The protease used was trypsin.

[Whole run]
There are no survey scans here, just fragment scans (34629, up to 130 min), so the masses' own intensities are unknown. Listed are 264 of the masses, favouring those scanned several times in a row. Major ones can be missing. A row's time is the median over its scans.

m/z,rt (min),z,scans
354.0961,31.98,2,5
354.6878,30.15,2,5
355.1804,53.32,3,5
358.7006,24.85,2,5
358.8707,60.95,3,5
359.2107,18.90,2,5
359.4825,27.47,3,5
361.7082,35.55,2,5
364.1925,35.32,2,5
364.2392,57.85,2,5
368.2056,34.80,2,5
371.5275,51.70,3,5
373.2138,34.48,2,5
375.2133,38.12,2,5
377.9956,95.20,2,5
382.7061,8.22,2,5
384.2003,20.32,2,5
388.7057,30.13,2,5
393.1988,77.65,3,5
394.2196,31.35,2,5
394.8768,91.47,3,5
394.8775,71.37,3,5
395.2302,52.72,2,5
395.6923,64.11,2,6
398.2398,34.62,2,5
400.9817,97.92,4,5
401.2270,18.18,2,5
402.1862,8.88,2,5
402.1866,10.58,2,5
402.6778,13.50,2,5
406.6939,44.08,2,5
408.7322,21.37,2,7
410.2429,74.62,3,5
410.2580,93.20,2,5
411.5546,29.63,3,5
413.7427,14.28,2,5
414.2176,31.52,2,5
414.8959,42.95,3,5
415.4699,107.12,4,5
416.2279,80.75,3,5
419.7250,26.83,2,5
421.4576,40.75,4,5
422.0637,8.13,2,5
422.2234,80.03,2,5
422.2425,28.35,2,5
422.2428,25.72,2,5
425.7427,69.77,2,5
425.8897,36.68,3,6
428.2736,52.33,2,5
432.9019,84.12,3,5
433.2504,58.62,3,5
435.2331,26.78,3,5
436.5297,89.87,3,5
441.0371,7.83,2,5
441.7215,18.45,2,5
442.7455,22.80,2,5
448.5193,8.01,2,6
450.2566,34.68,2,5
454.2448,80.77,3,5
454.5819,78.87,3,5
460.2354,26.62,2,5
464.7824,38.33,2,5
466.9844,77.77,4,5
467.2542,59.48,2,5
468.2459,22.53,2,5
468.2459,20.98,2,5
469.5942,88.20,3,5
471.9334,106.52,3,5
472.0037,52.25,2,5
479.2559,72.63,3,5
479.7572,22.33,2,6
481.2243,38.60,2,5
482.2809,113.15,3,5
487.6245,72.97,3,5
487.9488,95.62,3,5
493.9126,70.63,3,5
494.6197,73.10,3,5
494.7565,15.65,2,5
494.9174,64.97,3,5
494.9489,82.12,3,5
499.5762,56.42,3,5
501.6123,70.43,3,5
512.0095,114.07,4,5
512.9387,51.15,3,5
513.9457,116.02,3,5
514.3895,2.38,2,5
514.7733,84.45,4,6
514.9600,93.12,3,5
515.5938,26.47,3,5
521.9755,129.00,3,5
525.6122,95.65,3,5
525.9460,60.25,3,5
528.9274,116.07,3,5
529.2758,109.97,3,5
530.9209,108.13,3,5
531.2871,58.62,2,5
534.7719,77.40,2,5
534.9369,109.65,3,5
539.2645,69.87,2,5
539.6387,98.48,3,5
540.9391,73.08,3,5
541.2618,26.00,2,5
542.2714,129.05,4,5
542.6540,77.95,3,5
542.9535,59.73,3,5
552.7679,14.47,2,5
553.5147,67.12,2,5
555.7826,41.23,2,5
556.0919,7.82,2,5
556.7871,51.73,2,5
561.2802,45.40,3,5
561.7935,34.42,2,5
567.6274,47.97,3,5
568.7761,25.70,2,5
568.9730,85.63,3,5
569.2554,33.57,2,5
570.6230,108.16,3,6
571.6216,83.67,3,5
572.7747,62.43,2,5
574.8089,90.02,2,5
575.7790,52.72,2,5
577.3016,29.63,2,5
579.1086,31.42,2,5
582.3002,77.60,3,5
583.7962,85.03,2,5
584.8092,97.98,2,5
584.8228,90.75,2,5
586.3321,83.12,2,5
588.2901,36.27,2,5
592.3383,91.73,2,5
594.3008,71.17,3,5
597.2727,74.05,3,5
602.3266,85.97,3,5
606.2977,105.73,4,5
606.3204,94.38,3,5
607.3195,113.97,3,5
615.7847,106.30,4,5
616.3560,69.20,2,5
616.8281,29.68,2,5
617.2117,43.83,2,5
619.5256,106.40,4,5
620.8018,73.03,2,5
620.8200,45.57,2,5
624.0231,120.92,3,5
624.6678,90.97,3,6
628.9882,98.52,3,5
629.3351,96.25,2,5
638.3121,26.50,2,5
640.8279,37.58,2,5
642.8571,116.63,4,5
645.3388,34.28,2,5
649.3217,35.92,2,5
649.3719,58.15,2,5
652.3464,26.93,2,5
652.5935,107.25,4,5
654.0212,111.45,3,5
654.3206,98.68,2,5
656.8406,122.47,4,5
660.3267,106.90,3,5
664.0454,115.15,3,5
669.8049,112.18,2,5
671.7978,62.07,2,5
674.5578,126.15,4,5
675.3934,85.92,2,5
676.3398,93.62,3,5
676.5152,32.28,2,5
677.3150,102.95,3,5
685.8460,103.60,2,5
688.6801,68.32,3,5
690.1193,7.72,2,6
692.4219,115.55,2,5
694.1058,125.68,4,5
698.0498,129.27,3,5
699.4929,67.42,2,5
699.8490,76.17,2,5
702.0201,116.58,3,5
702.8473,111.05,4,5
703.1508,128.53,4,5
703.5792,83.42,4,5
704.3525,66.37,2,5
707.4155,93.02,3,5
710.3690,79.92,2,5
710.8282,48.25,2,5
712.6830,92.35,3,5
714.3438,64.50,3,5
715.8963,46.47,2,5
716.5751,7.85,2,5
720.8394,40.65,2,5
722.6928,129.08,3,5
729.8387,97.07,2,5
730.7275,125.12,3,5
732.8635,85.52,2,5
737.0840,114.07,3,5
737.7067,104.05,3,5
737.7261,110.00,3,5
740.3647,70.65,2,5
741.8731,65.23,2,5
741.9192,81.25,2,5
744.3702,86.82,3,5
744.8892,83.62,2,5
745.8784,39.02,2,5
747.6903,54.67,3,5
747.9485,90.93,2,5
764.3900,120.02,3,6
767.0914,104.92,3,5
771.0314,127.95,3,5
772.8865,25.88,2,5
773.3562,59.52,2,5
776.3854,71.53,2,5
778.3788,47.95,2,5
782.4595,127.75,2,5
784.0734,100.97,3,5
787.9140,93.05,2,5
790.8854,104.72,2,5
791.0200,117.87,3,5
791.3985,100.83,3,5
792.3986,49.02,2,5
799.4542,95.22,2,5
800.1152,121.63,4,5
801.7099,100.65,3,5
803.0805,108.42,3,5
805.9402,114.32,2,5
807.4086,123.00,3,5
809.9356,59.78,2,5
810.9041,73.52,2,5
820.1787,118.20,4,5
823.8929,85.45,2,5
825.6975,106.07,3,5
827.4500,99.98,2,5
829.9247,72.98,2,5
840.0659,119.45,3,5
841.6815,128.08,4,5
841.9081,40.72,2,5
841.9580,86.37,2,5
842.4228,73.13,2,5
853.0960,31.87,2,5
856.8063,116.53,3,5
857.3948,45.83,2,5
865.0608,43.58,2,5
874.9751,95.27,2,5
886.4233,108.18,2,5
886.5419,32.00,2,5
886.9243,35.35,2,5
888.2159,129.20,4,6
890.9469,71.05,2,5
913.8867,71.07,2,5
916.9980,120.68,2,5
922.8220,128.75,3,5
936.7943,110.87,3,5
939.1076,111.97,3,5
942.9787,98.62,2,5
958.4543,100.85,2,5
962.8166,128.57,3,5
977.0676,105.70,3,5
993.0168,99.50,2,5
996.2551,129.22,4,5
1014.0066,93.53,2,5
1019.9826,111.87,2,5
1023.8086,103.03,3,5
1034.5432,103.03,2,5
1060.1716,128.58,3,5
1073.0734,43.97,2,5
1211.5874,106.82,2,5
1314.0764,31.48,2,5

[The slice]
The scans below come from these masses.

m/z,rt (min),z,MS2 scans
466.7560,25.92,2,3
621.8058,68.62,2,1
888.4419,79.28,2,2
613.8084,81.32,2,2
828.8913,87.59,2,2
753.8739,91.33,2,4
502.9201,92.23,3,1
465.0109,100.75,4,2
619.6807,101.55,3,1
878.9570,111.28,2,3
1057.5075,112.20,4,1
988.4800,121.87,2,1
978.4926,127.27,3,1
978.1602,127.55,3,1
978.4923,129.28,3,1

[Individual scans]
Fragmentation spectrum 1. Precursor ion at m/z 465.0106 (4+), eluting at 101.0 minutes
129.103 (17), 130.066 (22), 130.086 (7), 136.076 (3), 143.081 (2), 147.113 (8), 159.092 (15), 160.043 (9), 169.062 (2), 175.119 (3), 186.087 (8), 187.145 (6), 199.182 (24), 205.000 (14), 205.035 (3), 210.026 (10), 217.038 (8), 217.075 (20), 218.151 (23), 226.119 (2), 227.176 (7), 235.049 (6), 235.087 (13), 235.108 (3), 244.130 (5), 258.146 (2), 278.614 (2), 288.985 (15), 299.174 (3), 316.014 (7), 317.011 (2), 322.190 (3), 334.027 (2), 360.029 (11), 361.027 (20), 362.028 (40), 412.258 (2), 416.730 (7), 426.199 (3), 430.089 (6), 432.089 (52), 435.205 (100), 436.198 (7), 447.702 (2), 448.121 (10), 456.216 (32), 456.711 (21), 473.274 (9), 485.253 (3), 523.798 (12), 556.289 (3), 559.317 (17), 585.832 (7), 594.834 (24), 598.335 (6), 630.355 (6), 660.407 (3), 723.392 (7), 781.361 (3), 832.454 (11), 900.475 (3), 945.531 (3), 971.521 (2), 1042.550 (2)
Sequence: LIGQWAAATLGDKAKDAK
Reliability: firm, 99%
What each peak is:
| m/z | ion |
|---|---|
| 594.83 | y12(2+) |
| 199.18 | a2 |
| 218.15 | y2 |
| 129.10 | y1-H2O |
| 559.32 | y11(2+) |
| 159.09 | imm. W |
| 523.80 | y10(2+) |
| 832.45 | y8 |
| 473.27 | y9(2+) |
| 147.11 | y1 |
| 416.73 | y8(2+) |
| 585.83 | y12-H2O(2+) |
| 227.18 | b2 |
| 130.09 | y1-NH3 |
| 723.39 | y14(2+) |
| 630.36 | y13(2+) |
| 598.34 | b5 |
| 244.13 | int AAT |
| 660.41 | y6 |
| 945.53 | y9 |
| 485.25 | int IGQW |
| 322.19 | y6-NH3(2+) |
| 299.17 | int IGQ |
| 226.12 | int AAT-H2O |
| 412.26 | b4 |
| 258.15 | y5-NH3(2+) |

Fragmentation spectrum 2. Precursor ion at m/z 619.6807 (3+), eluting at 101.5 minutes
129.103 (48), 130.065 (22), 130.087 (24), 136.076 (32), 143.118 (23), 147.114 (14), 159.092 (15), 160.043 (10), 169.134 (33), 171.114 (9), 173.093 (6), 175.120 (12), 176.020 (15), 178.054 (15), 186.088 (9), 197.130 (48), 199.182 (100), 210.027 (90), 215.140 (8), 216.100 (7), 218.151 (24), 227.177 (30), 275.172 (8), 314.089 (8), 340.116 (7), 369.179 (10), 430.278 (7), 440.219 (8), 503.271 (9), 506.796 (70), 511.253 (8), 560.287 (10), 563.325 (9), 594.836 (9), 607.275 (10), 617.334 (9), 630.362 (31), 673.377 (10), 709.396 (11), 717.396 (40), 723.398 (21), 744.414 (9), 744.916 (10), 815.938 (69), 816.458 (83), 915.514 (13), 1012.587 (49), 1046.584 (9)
Same neutral mass as scan 1, at another charge. Shared peaks include scan 1's b2, y1, y2, y12(2+) and y14(2+).
Sequence: LIGQWAAATLGDKAKDAK
Reliability: good, 90%
What each peak is:
| m/z | ion |
|---|---|
| 199.18 | a2 |
| 815.94 | y16(2+) |
| 129.10 | y1-H2O |
| 227.18 | b2 |
| 130.09 | y1-NH3 |
| 218.15 | y2 |
| 723.40 | y14(2+) |
| 159.09 | imm. W |
| 147.11 | y1 |
| 1046.58 | y10 |
| 594.84 | y12(2+) |

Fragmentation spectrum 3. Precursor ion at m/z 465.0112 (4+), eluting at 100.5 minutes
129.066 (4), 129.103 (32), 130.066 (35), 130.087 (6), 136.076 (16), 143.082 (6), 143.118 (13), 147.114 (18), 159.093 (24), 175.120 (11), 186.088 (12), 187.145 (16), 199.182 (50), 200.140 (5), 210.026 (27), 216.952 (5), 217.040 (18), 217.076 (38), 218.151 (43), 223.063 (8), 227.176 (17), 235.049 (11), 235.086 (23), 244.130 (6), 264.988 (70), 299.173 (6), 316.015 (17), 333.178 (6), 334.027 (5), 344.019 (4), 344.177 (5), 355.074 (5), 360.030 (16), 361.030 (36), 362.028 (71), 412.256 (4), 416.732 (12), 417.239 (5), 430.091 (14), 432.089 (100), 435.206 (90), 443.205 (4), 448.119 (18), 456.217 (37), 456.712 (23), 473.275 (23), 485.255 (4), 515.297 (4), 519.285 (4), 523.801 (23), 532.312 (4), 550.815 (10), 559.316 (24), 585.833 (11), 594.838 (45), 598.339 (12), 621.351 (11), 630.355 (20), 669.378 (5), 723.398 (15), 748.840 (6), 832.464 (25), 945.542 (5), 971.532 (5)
Same precursor as scan 1 and at about the same time. The peaks in common include that scan's y8(2+), y9, y9(2+), y10(2+), y11(2+), y12(2+), y13(2+) and y14(2+).
Sequence: LIGQWAAATLGDKAKDAK
Reliability: firm, 99%
What each peak is:
| m/z | ion |
|---|---|
| 199.18 | a2 |
| 594.84 | y12(2+) |
| 218.15 | y2 |
| 129.10 | y1-H2O |
| 832.46 | y8 |
| 559.32 | y11(2+) |
| 159.09 | imm. W |
| 473.28 | y9(2+) |
| 523.80 | y10(2+) |
| 630.36 | y13(2+) |
| 147.11 | y1 |
| 227.18 | b2 |
| 723.40 | y14(2+) |
| 416.73 | y8(2+) |
| 598.34 | b5 |
| 621.35 | y13-H2O(2+) |
| 585.83 | y12-H2O(2+) |
| 244.13 | int AAT |
| 130.09 | y1-NH3 |
| 299.17 | int IGQ |
| 333.18 | y3 |
| 200.14 | y2-H2O |
| 669.38 | b6 |
| 945.54 | y9 |
| 443.21 | int GQWA |
| 532.31 | y5 |
| 485.26 | int IGQW |
| 412.26 | b4 |

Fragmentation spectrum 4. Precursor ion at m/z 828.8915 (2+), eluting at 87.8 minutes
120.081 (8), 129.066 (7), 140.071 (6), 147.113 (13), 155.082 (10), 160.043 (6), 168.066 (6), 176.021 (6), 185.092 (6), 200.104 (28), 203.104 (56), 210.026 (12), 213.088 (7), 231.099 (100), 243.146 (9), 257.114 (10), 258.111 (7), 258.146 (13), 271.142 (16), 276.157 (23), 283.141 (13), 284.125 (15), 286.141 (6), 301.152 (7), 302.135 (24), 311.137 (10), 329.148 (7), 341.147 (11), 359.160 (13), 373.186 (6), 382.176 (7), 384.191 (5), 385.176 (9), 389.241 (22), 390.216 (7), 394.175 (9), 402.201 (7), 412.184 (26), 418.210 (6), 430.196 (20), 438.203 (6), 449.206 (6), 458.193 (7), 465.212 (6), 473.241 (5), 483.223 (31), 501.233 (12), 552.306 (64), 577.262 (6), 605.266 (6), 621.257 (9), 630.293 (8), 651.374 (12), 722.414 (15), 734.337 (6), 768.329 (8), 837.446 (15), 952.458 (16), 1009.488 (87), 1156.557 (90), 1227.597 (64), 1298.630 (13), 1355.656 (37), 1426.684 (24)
Sequence: TEAGAAFGDDAVYIEK
Reliability: firm, 99%
What each peak is:
| m/z | ion |
|---|---|
| 231.10 | b2 |
| 1156.56 | y10 |
| 1009.49 | y9 |
| 1227.60 | y11 |
| 552.31 | y4 |
| 203.10 | a2 |
| 1355.66 | y13 |
| 483.22 | b6-H2O |
| 200.10 | int AGA |
| 412.18 | b5-H2O |
| 1426.68 | y14 |
| 302.14 | b3 |
| 276.16 | y2 |
| 389.24 | y3 |
| 430.20 | b5 |
| 952.46 | y8 |
| 271.14 | int AGAA |
| 284.13 | b3-H2O |
| 722.41 | y6 |
| 837.45 | y7 |
| 359.16 | b4 |
| 258.15 | y2-H2O |
| 1298.63 | y12 |
| 147.11 | y1 |
| 651.37 | y5 |
| 501.23 | b6 |
| 341.15 | b4-H2O |
| 120.08 | imm. F |
| 630.29 | b7-H2O |
| 258.11 | int EAG |
| 213.09 | b2-H2O |
| 129.07 | int AG |
| 402.20 | a5 |
| 329.15 | int EAGA |
| 449.21 | int DAVY |
| 286.14 | int DAV |
| 473.24 | a6 |

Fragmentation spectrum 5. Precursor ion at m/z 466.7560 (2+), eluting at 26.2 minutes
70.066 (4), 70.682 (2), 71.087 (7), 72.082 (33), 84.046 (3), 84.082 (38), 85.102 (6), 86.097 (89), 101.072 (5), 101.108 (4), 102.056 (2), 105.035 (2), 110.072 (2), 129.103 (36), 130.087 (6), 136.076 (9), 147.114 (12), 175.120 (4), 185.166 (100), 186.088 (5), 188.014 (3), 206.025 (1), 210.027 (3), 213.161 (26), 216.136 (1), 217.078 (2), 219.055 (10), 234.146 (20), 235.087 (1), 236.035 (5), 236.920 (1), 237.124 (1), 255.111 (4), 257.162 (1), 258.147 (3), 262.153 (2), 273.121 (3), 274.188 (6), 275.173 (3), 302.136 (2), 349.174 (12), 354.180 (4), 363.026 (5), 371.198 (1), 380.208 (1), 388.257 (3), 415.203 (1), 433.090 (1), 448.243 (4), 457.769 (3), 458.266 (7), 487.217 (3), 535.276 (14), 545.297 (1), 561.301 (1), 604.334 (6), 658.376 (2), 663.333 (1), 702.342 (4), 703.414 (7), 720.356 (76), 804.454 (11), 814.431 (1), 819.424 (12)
Sequence: LVGQSVDSK
Reliability: firm, 99%
What each peak is:
| m/z | ion |
|---|---|
| 185.17 | a2 |
| 86.10 | imm. L/I |
| 720.36 | y7 |
| 84.08 | imm. K-NH3 |
| 129.10 | y1-H2O |
| 72.08 | imm. V |
| 213.16 | b2 |
| 234.15 | y2 |
| 535.28 | y5 |
| 349.17 | y3 |
| 819.42 | y8 |
| 147.11 | y1 |
| 130.09 | y1-NH3 |
| 186.09 | int GQ |
| 101.07 | imm. Q |
| 448.24 | y4 |
| 101.11 | imm. K |
| 702.34 | y7-H2O |
| 255.11 | int GQS-H2O |
| 273.12 | int GQS |
| 84.05 | imm. Q-NH3 |
| 302.14 | int SVD |
| 663.33 | y6 |
| 216.14 | y2-H2O |

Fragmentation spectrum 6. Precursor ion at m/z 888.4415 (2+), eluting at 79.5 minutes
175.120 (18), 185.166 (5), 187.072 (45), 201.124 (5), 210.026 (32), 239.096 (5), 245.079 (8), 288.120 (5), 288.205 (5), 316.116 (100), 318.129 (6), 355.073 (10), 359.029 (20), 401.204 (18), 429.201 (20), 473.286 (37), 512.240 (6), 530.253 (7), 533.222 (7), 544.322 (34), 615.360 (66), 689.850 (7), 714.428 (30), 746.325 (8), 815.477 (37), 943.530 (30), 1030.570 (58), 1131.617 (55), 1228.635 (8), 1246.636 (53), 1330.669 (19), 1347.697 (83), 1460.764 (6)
Sequence: ADEITDTSQTVAAGQLR
Reliability: firm, 99%
What each peak is:
| m/z | ion |
|---|---|
| 316.12 | b3 |
| 1347.70 | y13 |
| 615.36 | y6 |
| 1030.57 | y10 |
| 1131.62 | y11 |
| 1246.64 | y12 |
| 187.07 | b2 |
| 815.48 | y8 |
| 473.29 | y4 |
| 544.32 | y5 |
| 943.53 | y9 |
| 714.43 | y7 |
| 429.20 | b4 |
| 1330.67 | y13-NH3 |
| 175.12 | y1 |
| 401.20 | a4 |
| 1228.64 | y12-H2O |
| 245.08 | int DE |
| 746.33 | b7 |
| 530.25 | b5 |
| 512.24 | b5-H2O |
| 1460.76 | y14 |
| 318.13 | int TDT |
| 288.21 | y2 |
| 201.12 | int TV |
| 288.12 | a3 |

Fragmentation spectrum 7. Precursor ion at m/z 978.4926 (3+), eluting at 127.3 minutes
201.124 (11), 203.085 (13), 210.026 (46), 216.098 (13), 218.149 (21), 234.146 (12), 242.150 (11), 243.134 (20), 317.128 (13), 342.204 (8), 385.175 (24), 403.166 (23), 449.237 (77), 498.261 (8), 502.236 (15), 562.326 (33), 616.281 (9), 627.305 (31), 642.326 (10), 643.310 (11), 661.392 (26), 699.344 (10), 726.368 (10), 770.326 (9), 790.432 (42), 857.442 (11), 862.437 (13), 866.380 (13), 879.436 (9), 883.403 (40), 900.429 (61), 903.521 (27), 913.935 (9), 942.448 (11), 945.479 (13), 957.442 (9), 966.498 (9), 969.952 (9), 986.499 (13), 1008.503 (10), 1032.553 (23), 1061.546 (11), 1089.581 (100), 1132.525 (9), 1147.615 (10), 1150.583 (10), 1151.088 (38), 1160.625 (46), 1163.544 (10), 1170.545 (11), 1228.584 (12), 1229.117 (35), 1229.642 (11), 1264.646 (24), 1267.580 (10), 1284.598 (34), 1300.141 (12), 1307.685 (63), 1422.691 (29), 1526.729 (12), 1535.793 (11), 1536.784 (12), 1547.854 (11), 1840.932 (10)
Sequence: MAEAVNGNLPTGEIEVFAGEIEVLSQSK isolated at M+1
Reliability: firm, 99%
What each peak is:
| m/z | ion |
|---|---|
| 1089.58 | y10 |
| 449.24 | y4 |
| 1307.69 | y12 |
| 900.43 | b9 |
| 1160.63 | y11 |
| 790.43 | y7 |
| 883.40 | b9-NH3 |
| 1151.09 | y22-NH3(2+) isotope |
| 1284.60 | b13 |
| 562.33 | y5 |
| 627.31 | int PTGEIE |
| 903.52 | y8 |
| 661.39 | y6 |
| 385.18 | int PTGE |
| 403.17 | b4 |
| 1032.55 | y9 |
| 243.13 | int EI |
| 502.24 | b5 |
| 216.10 | int SQ |
| 203.09 | b2 |
| 1536.78 | y14 isotope |
| 234.15 | y2 |
| 1526.73 | b15 |
| 1535.79 | y14 |
| 201.12 | int LS |
| 1150.58 | y22-NH3(2+) |
| 1267.58 | b13-NH3 |
| 1008.50 | y19-NH3(2+) |
| 616.28 | b6 |
| 770.33 | b8-NH3 |
| 498.26 | int PTGEI |
| 342.20 | int IEV |

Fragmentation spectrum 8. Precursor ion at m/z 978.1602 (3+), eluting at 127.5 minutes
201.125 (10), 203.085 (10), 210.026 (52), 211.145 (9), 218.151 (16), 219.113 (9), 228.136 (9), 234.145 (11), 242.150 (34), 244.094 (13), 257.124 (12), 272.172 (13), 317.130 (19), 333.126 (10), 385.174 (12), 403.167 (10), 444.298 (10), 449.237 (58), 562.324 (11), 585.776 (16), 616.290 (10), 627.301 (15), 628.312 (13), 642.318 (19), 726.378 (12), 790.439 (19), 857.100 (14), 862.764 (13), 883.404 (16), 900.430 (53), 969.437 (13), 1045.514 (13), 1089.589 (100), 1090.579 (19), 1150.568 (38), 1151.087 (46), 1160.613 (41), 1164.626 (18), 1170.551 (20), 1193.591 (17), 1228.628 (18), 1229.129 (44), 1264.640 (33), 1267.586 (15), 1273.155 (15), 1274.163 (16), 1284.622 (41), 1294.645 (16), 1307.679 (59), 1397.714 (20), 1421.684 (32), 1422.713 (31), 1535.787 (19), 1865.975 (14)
Sequence: MAEAVNGNLPTGEIEVFAGEIEVLSQSK
Reliability: good, 90%
What each peak is:
| m/z | ion |
|---|---|
| 1089.59 | y10 |
| 1307.68 | y12 |
| 449.24 | y4 |
| 900.43 | b9 |
| 1160.61 | y11 |
| 1150.57 | y22-NH3(2+) |
| 790.44 | y7 |
| 1535.79 | y14 |
| 883.40 | b9-NH3 |
| 1267.59 | b13-NH3 |
| 627.30 | int PTGEIE |
| 385.17 | int PTGE |
| 562.32 | y5 |
| 234.15 | y2 |
| 403.17 | b4 |
| 203.09 | b2 |

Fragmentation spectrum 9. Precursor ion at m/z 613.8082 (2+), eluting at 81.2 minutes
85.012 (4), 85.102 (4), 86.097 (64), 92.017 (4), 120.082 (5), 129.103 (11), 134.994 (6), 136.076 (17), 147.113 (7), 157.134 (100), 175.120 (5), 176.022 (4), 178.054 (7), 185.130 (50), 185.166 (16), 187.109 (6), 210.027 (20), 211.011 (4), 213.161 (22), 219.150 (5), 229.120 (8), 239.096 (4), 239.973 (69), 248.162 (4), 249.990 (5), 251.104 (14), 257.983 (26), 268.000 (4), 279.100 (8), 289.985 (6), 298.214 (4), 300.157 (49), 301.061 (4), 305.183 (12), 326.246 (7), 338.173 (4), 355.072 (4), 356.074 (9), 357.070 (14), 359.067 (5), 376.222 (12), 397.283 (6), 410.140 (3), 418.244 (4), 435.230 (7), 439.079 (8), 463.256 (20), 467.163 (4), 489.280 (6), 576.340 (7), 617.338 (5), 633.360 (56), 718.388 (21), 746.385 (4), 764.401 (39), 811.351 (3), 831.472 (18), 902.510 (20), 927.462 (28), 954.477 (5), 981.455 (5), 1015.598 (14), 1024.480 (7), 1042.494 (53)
Sequence: ALDYMGLSAGTK
Reliability: firm, 99%
What each peak is:
| m/z | ion |
|---|---|
| 157.13 | a2 |
| 86.10 | imm. L/I |
| 633.36 | y7 |
| 1042.49 | y10 |
| 185.13 | b2 |
| 300.16 | b3 |
| 764.40 | y8 |
| 927.46 | y9 |
| 463.26 | y5 |
| 136.08 | imm. Y |
| 251.10 | int DY-CO |
| 376.22 | y4 |
| 305.18 | y3 |
| 129.10 | y1-H2O |
| 279.10 | int DY |
| 229.12 | int LD |
| 147.11 | y1 |
| 576.34 | y6 |
| 1024.48 | y10-H2O |
| 746.39 | y8-H2O |
| 248.16 | y2 |
| 467.16 | int DYMG |
| 410.14 | int DYM |
Likely co-fragmented peptide: VLLALTQAGVSR, 2+, precursor 614.37. Ions: y1 175.12, b2 213.16, b3 326.25, b4 397.28, y4 418.24, y5 489.28, y6 617.34, y7 718.39, y8 831.47, y9 902.51, y10 1015.60

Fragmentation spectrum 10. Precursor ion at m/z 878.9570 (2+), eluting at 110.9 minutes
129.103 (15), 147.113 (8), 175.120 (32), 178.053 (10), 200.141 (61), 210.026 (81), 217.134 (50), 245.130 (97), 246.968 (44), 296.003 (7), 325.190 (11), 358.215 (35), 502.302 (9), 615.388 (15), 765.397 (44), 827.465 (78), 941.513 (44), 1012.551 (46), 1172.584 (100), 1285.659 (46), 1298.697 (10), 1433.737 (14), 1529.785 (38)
Sequence: NLPFIC[Carbamidomethyl]ANPDIVVER
Reliability: firm, 99%
What each peak is:
| m/z | ion |
|---|---|
| 1172.58 | y10 |
| 245.13 | int PF |
| 827.47 | y7 |
| 200.14 | a2 |
| 217.13 | int PF-CO |
| 1285.66 | y11 |
| 1012.55 | y9 |
| 765.40 | y13(2+) |
| 941.51 | y8 |
| 1529.79 | y13 |
| 358.22 | int LPF |
| 175.12 | y1 |
| 615.39 | y5 |
| 325.19 | b3 |
| 502.30 | y4 |

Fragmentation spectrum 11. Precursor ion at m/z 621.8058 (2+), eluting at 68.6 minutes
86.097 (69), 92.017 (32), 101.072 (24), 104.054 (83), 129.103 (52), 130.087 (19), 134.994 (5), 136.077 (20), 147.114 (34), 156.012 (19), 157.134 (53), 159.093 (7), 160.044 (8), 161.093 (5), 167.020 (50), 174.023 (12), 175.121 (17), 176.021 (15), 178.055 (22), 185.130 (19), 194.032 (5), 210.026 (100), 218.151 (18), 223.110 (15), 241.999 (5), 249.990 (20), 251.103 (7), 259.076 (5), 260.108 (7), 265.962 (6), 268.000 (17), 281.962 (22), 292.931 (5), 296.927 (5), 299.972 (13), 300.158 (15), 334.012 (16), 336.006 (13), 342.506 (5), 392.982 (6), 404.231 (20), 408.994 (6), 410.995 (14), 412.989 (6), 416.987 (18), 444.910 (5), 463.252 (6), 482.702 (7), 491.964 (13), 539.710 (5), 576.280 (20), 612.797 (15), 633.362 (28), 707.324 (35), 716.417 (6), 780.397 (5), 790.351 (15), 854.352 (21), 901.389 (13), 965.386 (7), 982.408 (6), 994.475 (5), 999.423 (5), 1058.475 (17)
Compared with scan 9, this peptide measures about 16.00 Da heavier. Shared peaks include scan 9's b2, b3, y1, y5 and y7. Moved by the same mass: that scan's y8 to 780.40.
Sequence: ALDYM[Oxidation]GLSAGTK
Reliability: firm, 99%
What each peak is:
| m/z | ion |
|---|---|
| 104.05 | imm. M |
| 86.10 | imm. L/I |
| 157.13 | a2 |
| 129.10 | y1-H2O |
| 147.11 | y1 |
| 633.36 | y7 |
| 136.08 | imm. Y |
| 185.13 | b2 |
| 130.09 | y1-NH3 |
| 300.16 | b3 |
| 463.25 | y5 |
| 780.40 | y8 |
Likely co-fragmented peptide: AGMQM[Oxidation]MGDWAK, 2+, precursor 621.26. Ions: y2 218.15, b3 260.11, y3 404.23, y5 576.28, y6 707.32

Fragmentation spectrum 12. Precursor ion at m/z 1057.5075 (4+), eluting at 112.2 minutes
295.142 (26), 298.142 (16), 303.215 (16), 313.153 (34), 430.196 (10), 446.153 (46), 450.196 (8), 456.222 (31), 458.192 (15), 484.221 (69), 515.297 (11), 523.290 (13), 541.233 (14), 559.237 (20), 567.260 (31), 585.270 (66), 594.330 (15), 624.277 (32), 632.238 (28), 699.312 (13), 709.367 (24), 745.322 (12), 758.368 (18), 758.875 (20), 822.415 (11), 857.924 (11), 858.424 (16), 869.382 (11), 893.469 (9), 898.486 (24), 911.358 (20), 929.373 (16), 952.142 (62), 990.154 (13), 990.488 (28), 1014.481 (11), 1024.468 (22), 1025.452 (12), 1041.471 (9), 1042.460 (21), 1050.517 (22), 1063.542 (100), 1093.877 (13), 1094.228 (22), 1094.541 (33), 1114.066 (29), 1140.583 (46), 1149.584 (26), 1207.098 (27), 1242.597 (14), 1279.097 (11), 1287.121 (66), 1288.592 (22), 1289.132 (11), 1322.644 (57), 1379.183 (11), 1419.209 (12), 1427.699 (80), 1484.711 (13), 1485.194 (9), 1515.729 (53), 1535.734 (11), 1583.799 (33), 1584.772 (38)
Sequence: unidentified

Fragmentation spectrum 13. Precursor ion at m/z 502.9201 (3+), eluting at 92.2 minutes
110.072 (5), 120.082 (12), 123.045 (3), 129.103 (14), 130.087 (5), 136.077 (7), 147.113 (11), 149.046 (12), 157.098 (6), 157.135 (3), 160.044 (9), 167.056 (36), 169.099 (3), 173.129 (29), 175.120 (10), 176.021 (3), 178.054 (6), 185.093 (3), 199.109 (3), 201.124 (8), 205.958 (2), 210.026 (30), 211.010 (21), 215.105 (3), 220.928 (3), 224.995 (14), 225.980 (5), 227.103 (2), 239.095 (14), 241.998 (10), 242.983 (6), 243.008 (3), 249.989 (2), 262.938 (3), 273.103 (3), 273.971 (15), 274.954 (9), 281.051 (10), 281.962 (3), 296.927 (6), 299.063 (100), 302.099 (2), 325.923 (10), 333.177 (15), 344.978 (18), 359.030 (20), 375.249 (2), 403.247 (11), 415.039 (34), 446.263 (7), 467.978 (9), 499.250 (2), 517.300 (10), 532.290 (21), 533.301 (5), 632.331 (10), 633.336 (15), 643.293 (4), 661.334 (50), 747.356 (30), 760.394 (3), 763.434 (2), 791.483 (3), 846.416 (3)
Sequence: RVFEEVDDALGEK
Reliability: firm, 99%
What each peak is:
| m/z | ion |
|---|---|
| 661.33 | b5 |
| 747.36 | y7 |
| 532.29 | b4 |
| 333.18 | y3 |
| 633.34 | a5 |
| 129.10 | y1-H2O |
| 120.08 | imm. F |
| 403.25 | b3 |
| 147.11 | y1 |
| 632.33 | y6 |
| 517.30 | y5 |
| 446.26 | y4 |
| 130.09 | y1-NH3 |
| 846.42 | y8 |
| 302.10 | int DDA |
| 375.25 | a3 |

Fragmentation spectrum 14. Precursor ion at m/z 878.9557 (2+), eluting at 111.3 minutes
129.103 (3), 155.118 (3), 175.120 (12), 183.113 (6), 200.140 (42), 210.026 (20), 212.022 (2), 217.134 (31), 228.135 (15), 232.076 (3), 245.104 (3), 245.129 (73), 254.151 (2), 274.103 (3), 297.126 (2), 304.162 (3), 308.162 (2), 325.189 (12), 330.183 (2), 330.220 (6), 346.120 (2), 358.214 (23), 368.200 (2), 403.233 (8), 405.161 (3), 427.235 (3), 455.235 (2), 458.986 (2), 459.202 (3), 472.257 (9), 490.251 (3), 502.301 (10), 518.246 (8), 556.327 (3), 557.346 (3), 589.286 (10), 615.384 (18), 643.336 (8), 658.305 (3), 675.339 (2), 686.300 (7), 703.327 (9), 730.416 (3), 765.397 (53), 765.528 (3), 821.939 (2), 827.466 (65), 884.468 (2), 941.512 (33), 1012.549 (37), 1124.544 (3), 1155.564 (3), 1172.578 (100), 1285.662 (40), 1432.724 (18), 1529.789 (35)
Same precursor as scan 10 and at about the same time. Shared peaks include that scan's y5, y7, y8, y9, y10, y11, y13 and y13(2+).
Sequence: NLPFIC[Carbamidomethyl]ANPDIVVER
Reliability: firm, 99%
What each peak is:
| m/z | ion |
|---|---|
| 1172.58 | y10 |
| 245.13 | int PF |
| 827.47 | y7 |
| 765.40 | y13(2+) |
| 200.14 | a2 |
| 1285.66 | y11 |
| 1012.55 | y9 |
| 1529.79 | y13 |
| 941.51 | y8 |
| 217.13 | int PF-CO |
| 358.21 | int LPF |
| 1432.72 | y12 |
| 615.38 | y5 |
| 228.14 | b2 |
| 175.12 | y1 |
| 325.19 | b3 |
| 589.29 | int PFIC[Carbamidomethyl]A |
| 502.30 | y4 |
| 703.33 | int PFIC[Carbamidomethyl]AN |
| 472.26 | b4 |
| 403.23 | y3 |
| 518.25 | int PFIC[Carbamidomethyl] |
| 643.34 | y11(2+) |
| 304.16 | y2 |
| 459.20 | int IC[Carbamidomethyl]AN |
| 730.42 | y6 |
| 232.08 | int C[Carbamidomethyl]A |
| 821.94 | y14(2+) |
| 346.12 | int C[Carbamidomethyl]AN |
| 308.16 | b3-NH3 |
| 455.24 | b4-NH3 |

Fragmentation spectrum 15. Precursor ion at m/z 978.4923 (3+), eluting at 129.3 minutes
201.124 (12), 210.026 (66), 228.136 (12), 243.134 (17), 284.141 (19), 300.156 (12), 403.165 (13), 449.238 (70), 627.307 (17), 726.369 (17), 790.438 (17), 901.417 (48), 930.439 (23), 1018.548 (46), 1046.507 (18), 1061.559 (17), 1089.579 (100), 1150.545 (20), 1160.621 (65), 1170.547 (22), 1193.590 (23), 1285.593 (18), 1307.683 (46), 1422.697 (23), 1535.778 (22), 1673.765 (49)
Compared with scan 8, this peptide measures about 1.00 Da heavier. Recurring here: scan 8's b4, y4, y7, y10, y11, y12 and y14. Moved by the same mass: scan 8's b9 to 901.42.
Sequence: MAEAVN[Deamidated]GNLPTGEIEVFAGEIEVLSQSK
Reliability: tentative, 60%
Competing matches: MAEAVNGNLPTGEIEVFAGEIEVLSQSK isolated at M+1 (speculative, 20%); MAEAVNGN[Deamidated]LPTGEIEVFAGEIEVLSQSK (speculative, 10%)
What each peak is under the best match:
| m/z | ion |
|---|---|
| 1089.58 | y10 |
| 449.24 | y4 |
| 1160.62 | y11 |
| 901.42 | b9 |
| 1307.68 | y12 |
| 1535.78 | y14 |
| 1285.59 | b13 |
| 243.13 | int EI |
| 790.44 | y7 |
| 403.17 | b4 |
| 228.14 | int NL |
| 201.12 | int LS |
| 300.16 | int EAV |

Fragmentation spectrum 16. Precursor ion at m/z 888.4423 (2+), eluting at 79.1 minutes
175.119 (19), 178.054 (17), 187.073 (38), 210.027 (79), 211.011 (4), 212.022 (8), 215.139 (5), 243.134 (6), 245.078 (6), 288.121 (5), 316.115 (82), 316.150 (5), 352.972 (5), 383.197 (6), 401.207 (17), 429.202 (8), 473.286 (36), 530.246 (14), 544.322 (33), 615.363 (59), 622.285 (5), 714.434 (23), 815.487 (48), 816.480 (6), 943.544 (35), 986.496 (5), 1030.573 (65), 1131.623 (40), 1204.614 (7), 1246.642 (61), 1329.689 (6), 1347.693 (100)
Same precursor as scan 6 and at about the same time. Shared peaks include scan 6's y6, y7, y8, y9, y10, y11, y12 and y13.
Sequence: ADEITDTSQTVAAGQLR
Reliability: firm, 99%
What each peak is:
| m/z | ion |
|---|---|
| 1347.69 | y13 |
| 316.12 | b3 |
| 1030.57 | y10 |
| 1246.64 | y12 |
| 615.36 | y6 |
| 815.49 | y8 |
| 1131.62 | y11 |
| 187.07 | b2 |
| 473.29 | y4 |
| 943.54 | y9 |
| 544.32 | y5 |
| 714.43 | y7 |
| 175.12 | y1 |
| 401.21 | a4 |
| 530.25 | b5 |
| 429.20 | b4 |
| 1329.69 | y13-H2O |
| 245.08 | int DE |
| 243.13 | int EI |
| 288.12 | a3 |
| 215.14 | int IT |

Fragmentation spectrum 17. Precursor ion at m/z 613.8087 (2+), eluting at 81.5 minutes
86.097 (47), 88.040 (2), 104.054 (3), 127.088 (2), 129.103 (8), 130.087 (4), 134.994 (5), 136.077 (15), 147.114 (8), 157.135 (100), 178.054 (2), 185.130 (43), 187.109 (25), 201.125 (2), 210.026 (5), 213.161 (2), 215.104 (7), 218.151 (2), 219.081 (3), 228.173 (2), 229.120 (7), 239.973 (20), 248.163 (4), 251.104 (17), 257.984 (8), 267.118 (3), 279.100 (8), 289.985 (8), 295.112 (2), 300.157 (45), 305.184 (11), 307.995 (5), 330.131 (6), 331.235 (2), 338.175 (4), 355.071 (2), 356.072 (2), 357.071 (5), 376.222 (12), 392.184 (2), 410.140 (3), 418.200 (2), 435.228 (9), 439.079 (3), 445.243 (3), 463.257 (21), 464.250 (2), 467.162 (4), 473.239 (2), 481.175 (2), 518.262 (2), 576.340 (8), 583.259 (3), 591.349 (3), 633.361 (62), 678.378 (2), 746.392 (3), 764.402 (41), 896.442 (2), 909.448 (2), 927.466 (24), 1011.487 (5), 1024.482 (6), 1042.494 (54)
Same precursor as scan 9 and at about the same time. The peaks in common include that scan's y3, y4, y5, y6, y7, y8, y9 and y10.
Sequence: ALDYMGLSAGTK
Reliability: firm, 99%
What each peak is:
| m/z | ion |
|---|---|
| 157.14 | a2 |
| 633.36 | y7 |
| 1042.49 | y10 |
| 86.10 | imm. L/I |
| 300.16 | b3 |
| 185.13 | b2 |
| 764.40 | y8 |
| 927.47 | y9 |
| 463.26 | y5 |
| 251.10 | int DY-CO |
| 136.08 | imm. Y |
| 376.22 | y4 |
| 305.18 | y3 |
| 279.10 | int DY |
| 147.11 | y1 |
| 576.34 | y6 |
| 129.10 | y1-H2O |
| 229.12 | int LD |
| 1024.48 | y10-H2O |
| 248.16 | y2 |
| 467.16 | int DYMG |
| 130.09 | y1-NH3 |
| 267.12 | int YM-CO |
| 104.05 | imm. M |
| 410.14 | int DYM |
| 746.39 | y8-H2O |
| 445.24 | y5-H2O |
| 392.18 | int LDY |
| 201.13 | int LS |
| 909.45 | y9-H2O |
| 88.04 | imm. D |
| 295.11 | int YM |

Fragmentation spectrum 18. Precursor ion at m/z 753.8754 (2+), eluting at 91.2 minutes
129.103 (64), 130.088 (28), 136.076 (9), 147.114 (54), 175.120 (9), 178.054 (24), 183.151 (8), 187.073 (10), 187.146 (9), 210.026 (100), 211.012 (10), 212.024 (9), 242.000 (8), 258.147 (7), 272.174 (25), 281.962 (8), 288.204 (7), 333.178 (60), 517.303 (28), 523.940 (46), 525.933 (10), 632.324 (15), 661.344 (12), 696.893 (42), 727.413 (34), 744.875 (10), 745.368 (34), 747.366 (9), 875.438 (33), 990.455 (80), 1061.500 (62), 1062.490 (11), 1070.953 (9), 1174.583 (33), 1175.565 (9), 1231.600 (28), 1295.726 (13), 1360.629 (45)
The same neutral mass as scan 13, at another charge. Recurring here: that scan's b5, y1, y3, y5, y6 and y7.
Sequence: RVFEEVDDALGEK
Reliability: firm, 99%
What each peak is:
| m/z | ion |
|---|---|
| 990.46 | b8 |
| 129.10 | y1-H2O |
| 1061.50 | b9 |
| 333.18 | y3 |
| 147.11 | y1 |
| 1360.63 | b12 |
| 745.37 | prec-NH3(2+) |
| 1174.58 | b10 |
| 875.44 | b7 |
| 517.30 | y5 |
| 130.09 | y1-NH3 |
| 1231.60 | b11 |
| 632.32 | y6 |
| 661.34 | b5 |
| 744.88 | prec-H2O(2+) |
| 187.07 | int DA |
| 747.37 | y7 |
| 258.15 | y2-H2O |

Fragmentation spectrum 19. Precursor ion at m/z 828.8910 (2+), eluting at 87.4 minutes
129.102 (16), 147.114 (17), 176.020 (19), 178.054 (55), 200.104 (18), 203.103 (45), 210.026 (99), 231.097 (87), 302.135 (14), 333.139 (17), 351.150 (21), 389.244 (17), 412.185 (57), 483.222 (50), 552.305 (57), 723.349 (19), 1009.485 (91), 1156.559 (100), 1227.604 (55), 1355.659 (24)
The same precursor as scan 4 and at about the same time. Shared peaks include scan 4's b3, y1, y3, y4, y9, y10, y11 and y13.
Sequence: TEAGAAFGDDAVYIEK
Reliability: firm, 99%
What each peak is:
| m/z | ion |
|---|---|
| 1156.56 | y10 |
| 1009.49 | y9 |
| 231.10 | b2 |
| 412.19 | b5-H2O |
| 552.31 | y4 |
| 1227.60 | y11 |
| 483.22 | b6-H2O |
| 203.10 | a2 |
| 1355.66 | y13 |
| 200.10 | int AGA |
| 147.11 | y1 |
| 389.24 | y3 |
| 129.10 | y1-H2O |
| 302.14 | b3 |

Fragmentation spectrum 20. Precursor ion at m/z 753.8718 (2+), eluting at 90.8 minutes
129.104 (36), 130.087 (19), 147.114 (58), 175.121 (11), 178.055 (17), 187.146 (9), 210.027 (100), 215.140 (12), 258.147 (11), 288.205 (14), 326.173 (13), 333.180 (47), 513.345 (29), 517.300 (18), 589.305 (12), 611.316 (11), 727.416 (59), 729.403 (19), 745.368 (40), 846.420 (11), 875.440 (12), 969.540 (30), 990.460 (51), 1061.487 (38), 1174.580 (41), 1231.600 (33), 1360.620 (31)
The same precursor as scan 18 and at about the same time. Recurring here: that scan's b8, b9, b10, b11, b12, y1, y3 and y5.
Sequence: RVFEEVDDALGEK
Reliability: good, 90%
What each peak is:
| m/z | ion |
|---|---|
| 147.11 | y1 |
| 990.46 | b8 |
| 333.18 | y3 |
| 1174.58 | b10 |
| 745.37 | prec-NH3(2+) |
| 1061.49 | b9 |
| 129.10 | y1-H2O |
| 1231.60 | b11 |
| 1360.62 | b12 |
| 130.09 | y1-NH3 |
| 517.30 | y5 |
| 875.44 | b7 |
| 846.42 | y8 |
| 258.15 | y2-H2O |

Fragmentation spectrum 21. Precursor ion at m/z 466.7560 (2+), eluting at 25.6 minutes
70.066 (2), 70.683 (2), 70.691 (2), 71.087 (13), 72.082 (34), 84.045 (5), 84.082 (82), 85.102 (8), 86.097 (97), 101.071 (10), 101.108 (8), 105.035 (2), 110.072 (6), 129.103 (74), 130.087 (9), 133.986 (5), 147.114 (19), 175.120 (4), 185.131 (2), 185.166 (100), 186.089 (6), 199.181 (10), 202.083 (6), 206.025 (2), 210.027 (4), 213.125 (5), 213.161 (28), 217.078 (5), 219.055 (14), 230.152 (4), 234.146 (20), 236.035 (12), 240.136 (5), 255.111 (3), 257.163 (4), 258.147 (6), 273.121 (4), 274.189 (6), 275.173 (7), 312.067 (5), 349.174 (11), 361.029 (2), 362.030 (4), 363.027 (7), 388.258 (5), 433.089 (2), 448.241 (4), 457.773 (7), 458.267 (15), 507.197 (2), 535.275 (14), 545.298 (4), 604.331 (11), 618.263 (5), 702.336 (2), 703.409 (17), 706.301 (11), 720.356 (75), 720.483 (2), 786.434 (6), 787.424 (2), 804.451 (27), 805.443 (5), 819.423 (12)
Same precursor as scan 5. The peaks in common include that scan's b2, y1, y2, y3, y4, y5, y7 and y8.
Sequence: LVGQSVDSK
Reliability: firm, 99%
What each peak is:
| m/z | ion |
|---|---|
| 185.17 | a2 |
| 86.10 | imm. L/I |
| 84.08 | imm. K-NH3 |
| 720.36 | y7 |
| 129.10 | y1-H2O |
| 72.08 | imm. V |
| 213.16 | b2 |
| 234.15 | y2 |
| 147.11 | y1 |
| 535.28 | y5 |
| 819.42 | y8 |
| 349.17 | y3 |
| 101.07 | imm. Q |
| 130.09 | y1-NH3 |
| 101.11 | imm. K |
| 186.09 | int GQ |
| 84.05 | imm. Q-NH3 |
| 273.12 | int GQS |
| 448.24 | y4 |
| 255.11 | int GQS-H2O |
Likely co-fragmented peptide: KTVSELQK, 2+, precursor 466.77. Ions: b2 230.15, y2 275.17, y3 388.26, b5 545.30, y5 604.33, b7 786.43, y7 804.45

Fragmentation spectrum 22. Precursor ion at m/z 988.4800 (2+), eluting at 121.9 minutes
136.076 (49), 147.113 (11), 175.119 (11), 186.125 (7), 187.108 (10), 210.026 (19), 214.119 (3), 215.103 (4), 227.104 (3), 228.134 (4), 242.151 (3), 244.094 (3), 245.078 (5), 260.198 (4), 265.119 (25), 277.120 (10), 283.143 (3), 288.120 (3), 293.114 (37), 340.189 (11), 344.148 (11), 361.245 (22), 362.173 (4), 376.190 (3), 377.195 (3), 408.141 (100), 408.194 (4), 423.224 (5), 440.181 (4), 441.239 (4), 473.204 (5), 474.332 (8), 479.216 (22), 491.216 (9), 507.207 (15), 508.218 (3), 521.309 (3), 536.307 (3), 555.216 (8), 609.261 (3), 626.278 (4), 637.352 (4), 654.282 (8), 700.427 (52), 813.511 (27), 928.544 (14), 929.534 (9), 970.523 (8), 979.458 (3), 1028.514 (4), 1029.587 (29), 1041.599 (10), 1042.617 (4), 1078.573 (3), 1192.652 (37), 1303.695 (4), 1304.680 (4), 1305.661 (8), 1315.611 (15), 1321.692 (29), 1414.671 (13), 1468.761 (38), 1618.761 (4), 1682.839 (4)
Sequence: YEDVFEYTDLPEITLK isolated at M+1
Reliability: firm, 99%
What each peak is:
| m/z | ion |
|---|---|
| 408.14 | b3 |
| 700.43 | y6 |
| 136.08 | imm. Y |
| 1468.76 | y12 |
| 293.11 | b2 |
| 1192.65 | y10 |
| 1029.59 | y9 |
| 1321.69 | y11 |
| 813.51 | y7 |
| 265.12 | a2 |
| 361.25 | y3 |
| 479.22 | a4 |
| 507.21 | b4 |
| 928.54 | y8 |
| 147.11 | y1 |
| 344.15 | int EDV |
| 340.19 | int LPE |
| 277.12 | int FE |
| 187.11 | int DV-CO |
| 491.22 | int EDVF |
| 654.28 | b5 |
| 474.33 | y4 |
| 245.08 | int ED |
| 1682.84 | y14 |
| 1303.70 | y11-H2O |
| 441.24 | int PEIT |
| 215.10 | int DV |
| 1304.68 | y11-NH3 |
| 440.18 | int FEY |
| 362.17 | int DVF |
| 260.20 | y2 |
| 979.46 | prec-NH3(2+) |
| 227.10 | int PE |
| 376.19 | int VFE |

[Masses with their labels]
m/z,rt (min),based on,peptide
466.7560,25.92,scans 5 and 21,LVGQSVDSK
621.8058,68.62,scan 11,ALDYM[Oxidation]GLSAGTK
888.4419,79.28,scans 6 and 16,ADEITDTSQTVAAGQLR
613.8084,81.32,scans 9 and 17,ALDYMGLSAGTK
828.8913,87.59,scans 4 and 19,TEAGAAFGDDAVYIEK
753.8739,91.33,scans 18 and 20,RVFEEVDDALGEK
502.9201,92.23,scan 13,RVFEEVDDALGEK
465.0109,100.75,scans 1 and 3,LIGQWAAATLGDKAKDAK
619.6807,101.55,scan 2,LIGQWAAATLGDKAKDAK
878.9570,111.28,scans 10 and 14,NLPFIC[Carbamidomethyl]ANPDIVVER
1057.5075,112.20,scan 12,no label
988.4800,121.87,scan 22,YEDVFEYTDLPEITLK isolated at M+1
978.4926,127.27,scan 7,MAEAVNGNLPTGEIEVFAGEIEVLSQSK isolated at M+1
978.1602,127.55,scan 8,MAEAVNGNLPTGEIEVFAGEIEVLSQSK
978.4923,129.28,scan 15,MAEAVN[Deamidated]GNLPTGEIEVFAGEIEVLSQSK (uncertain)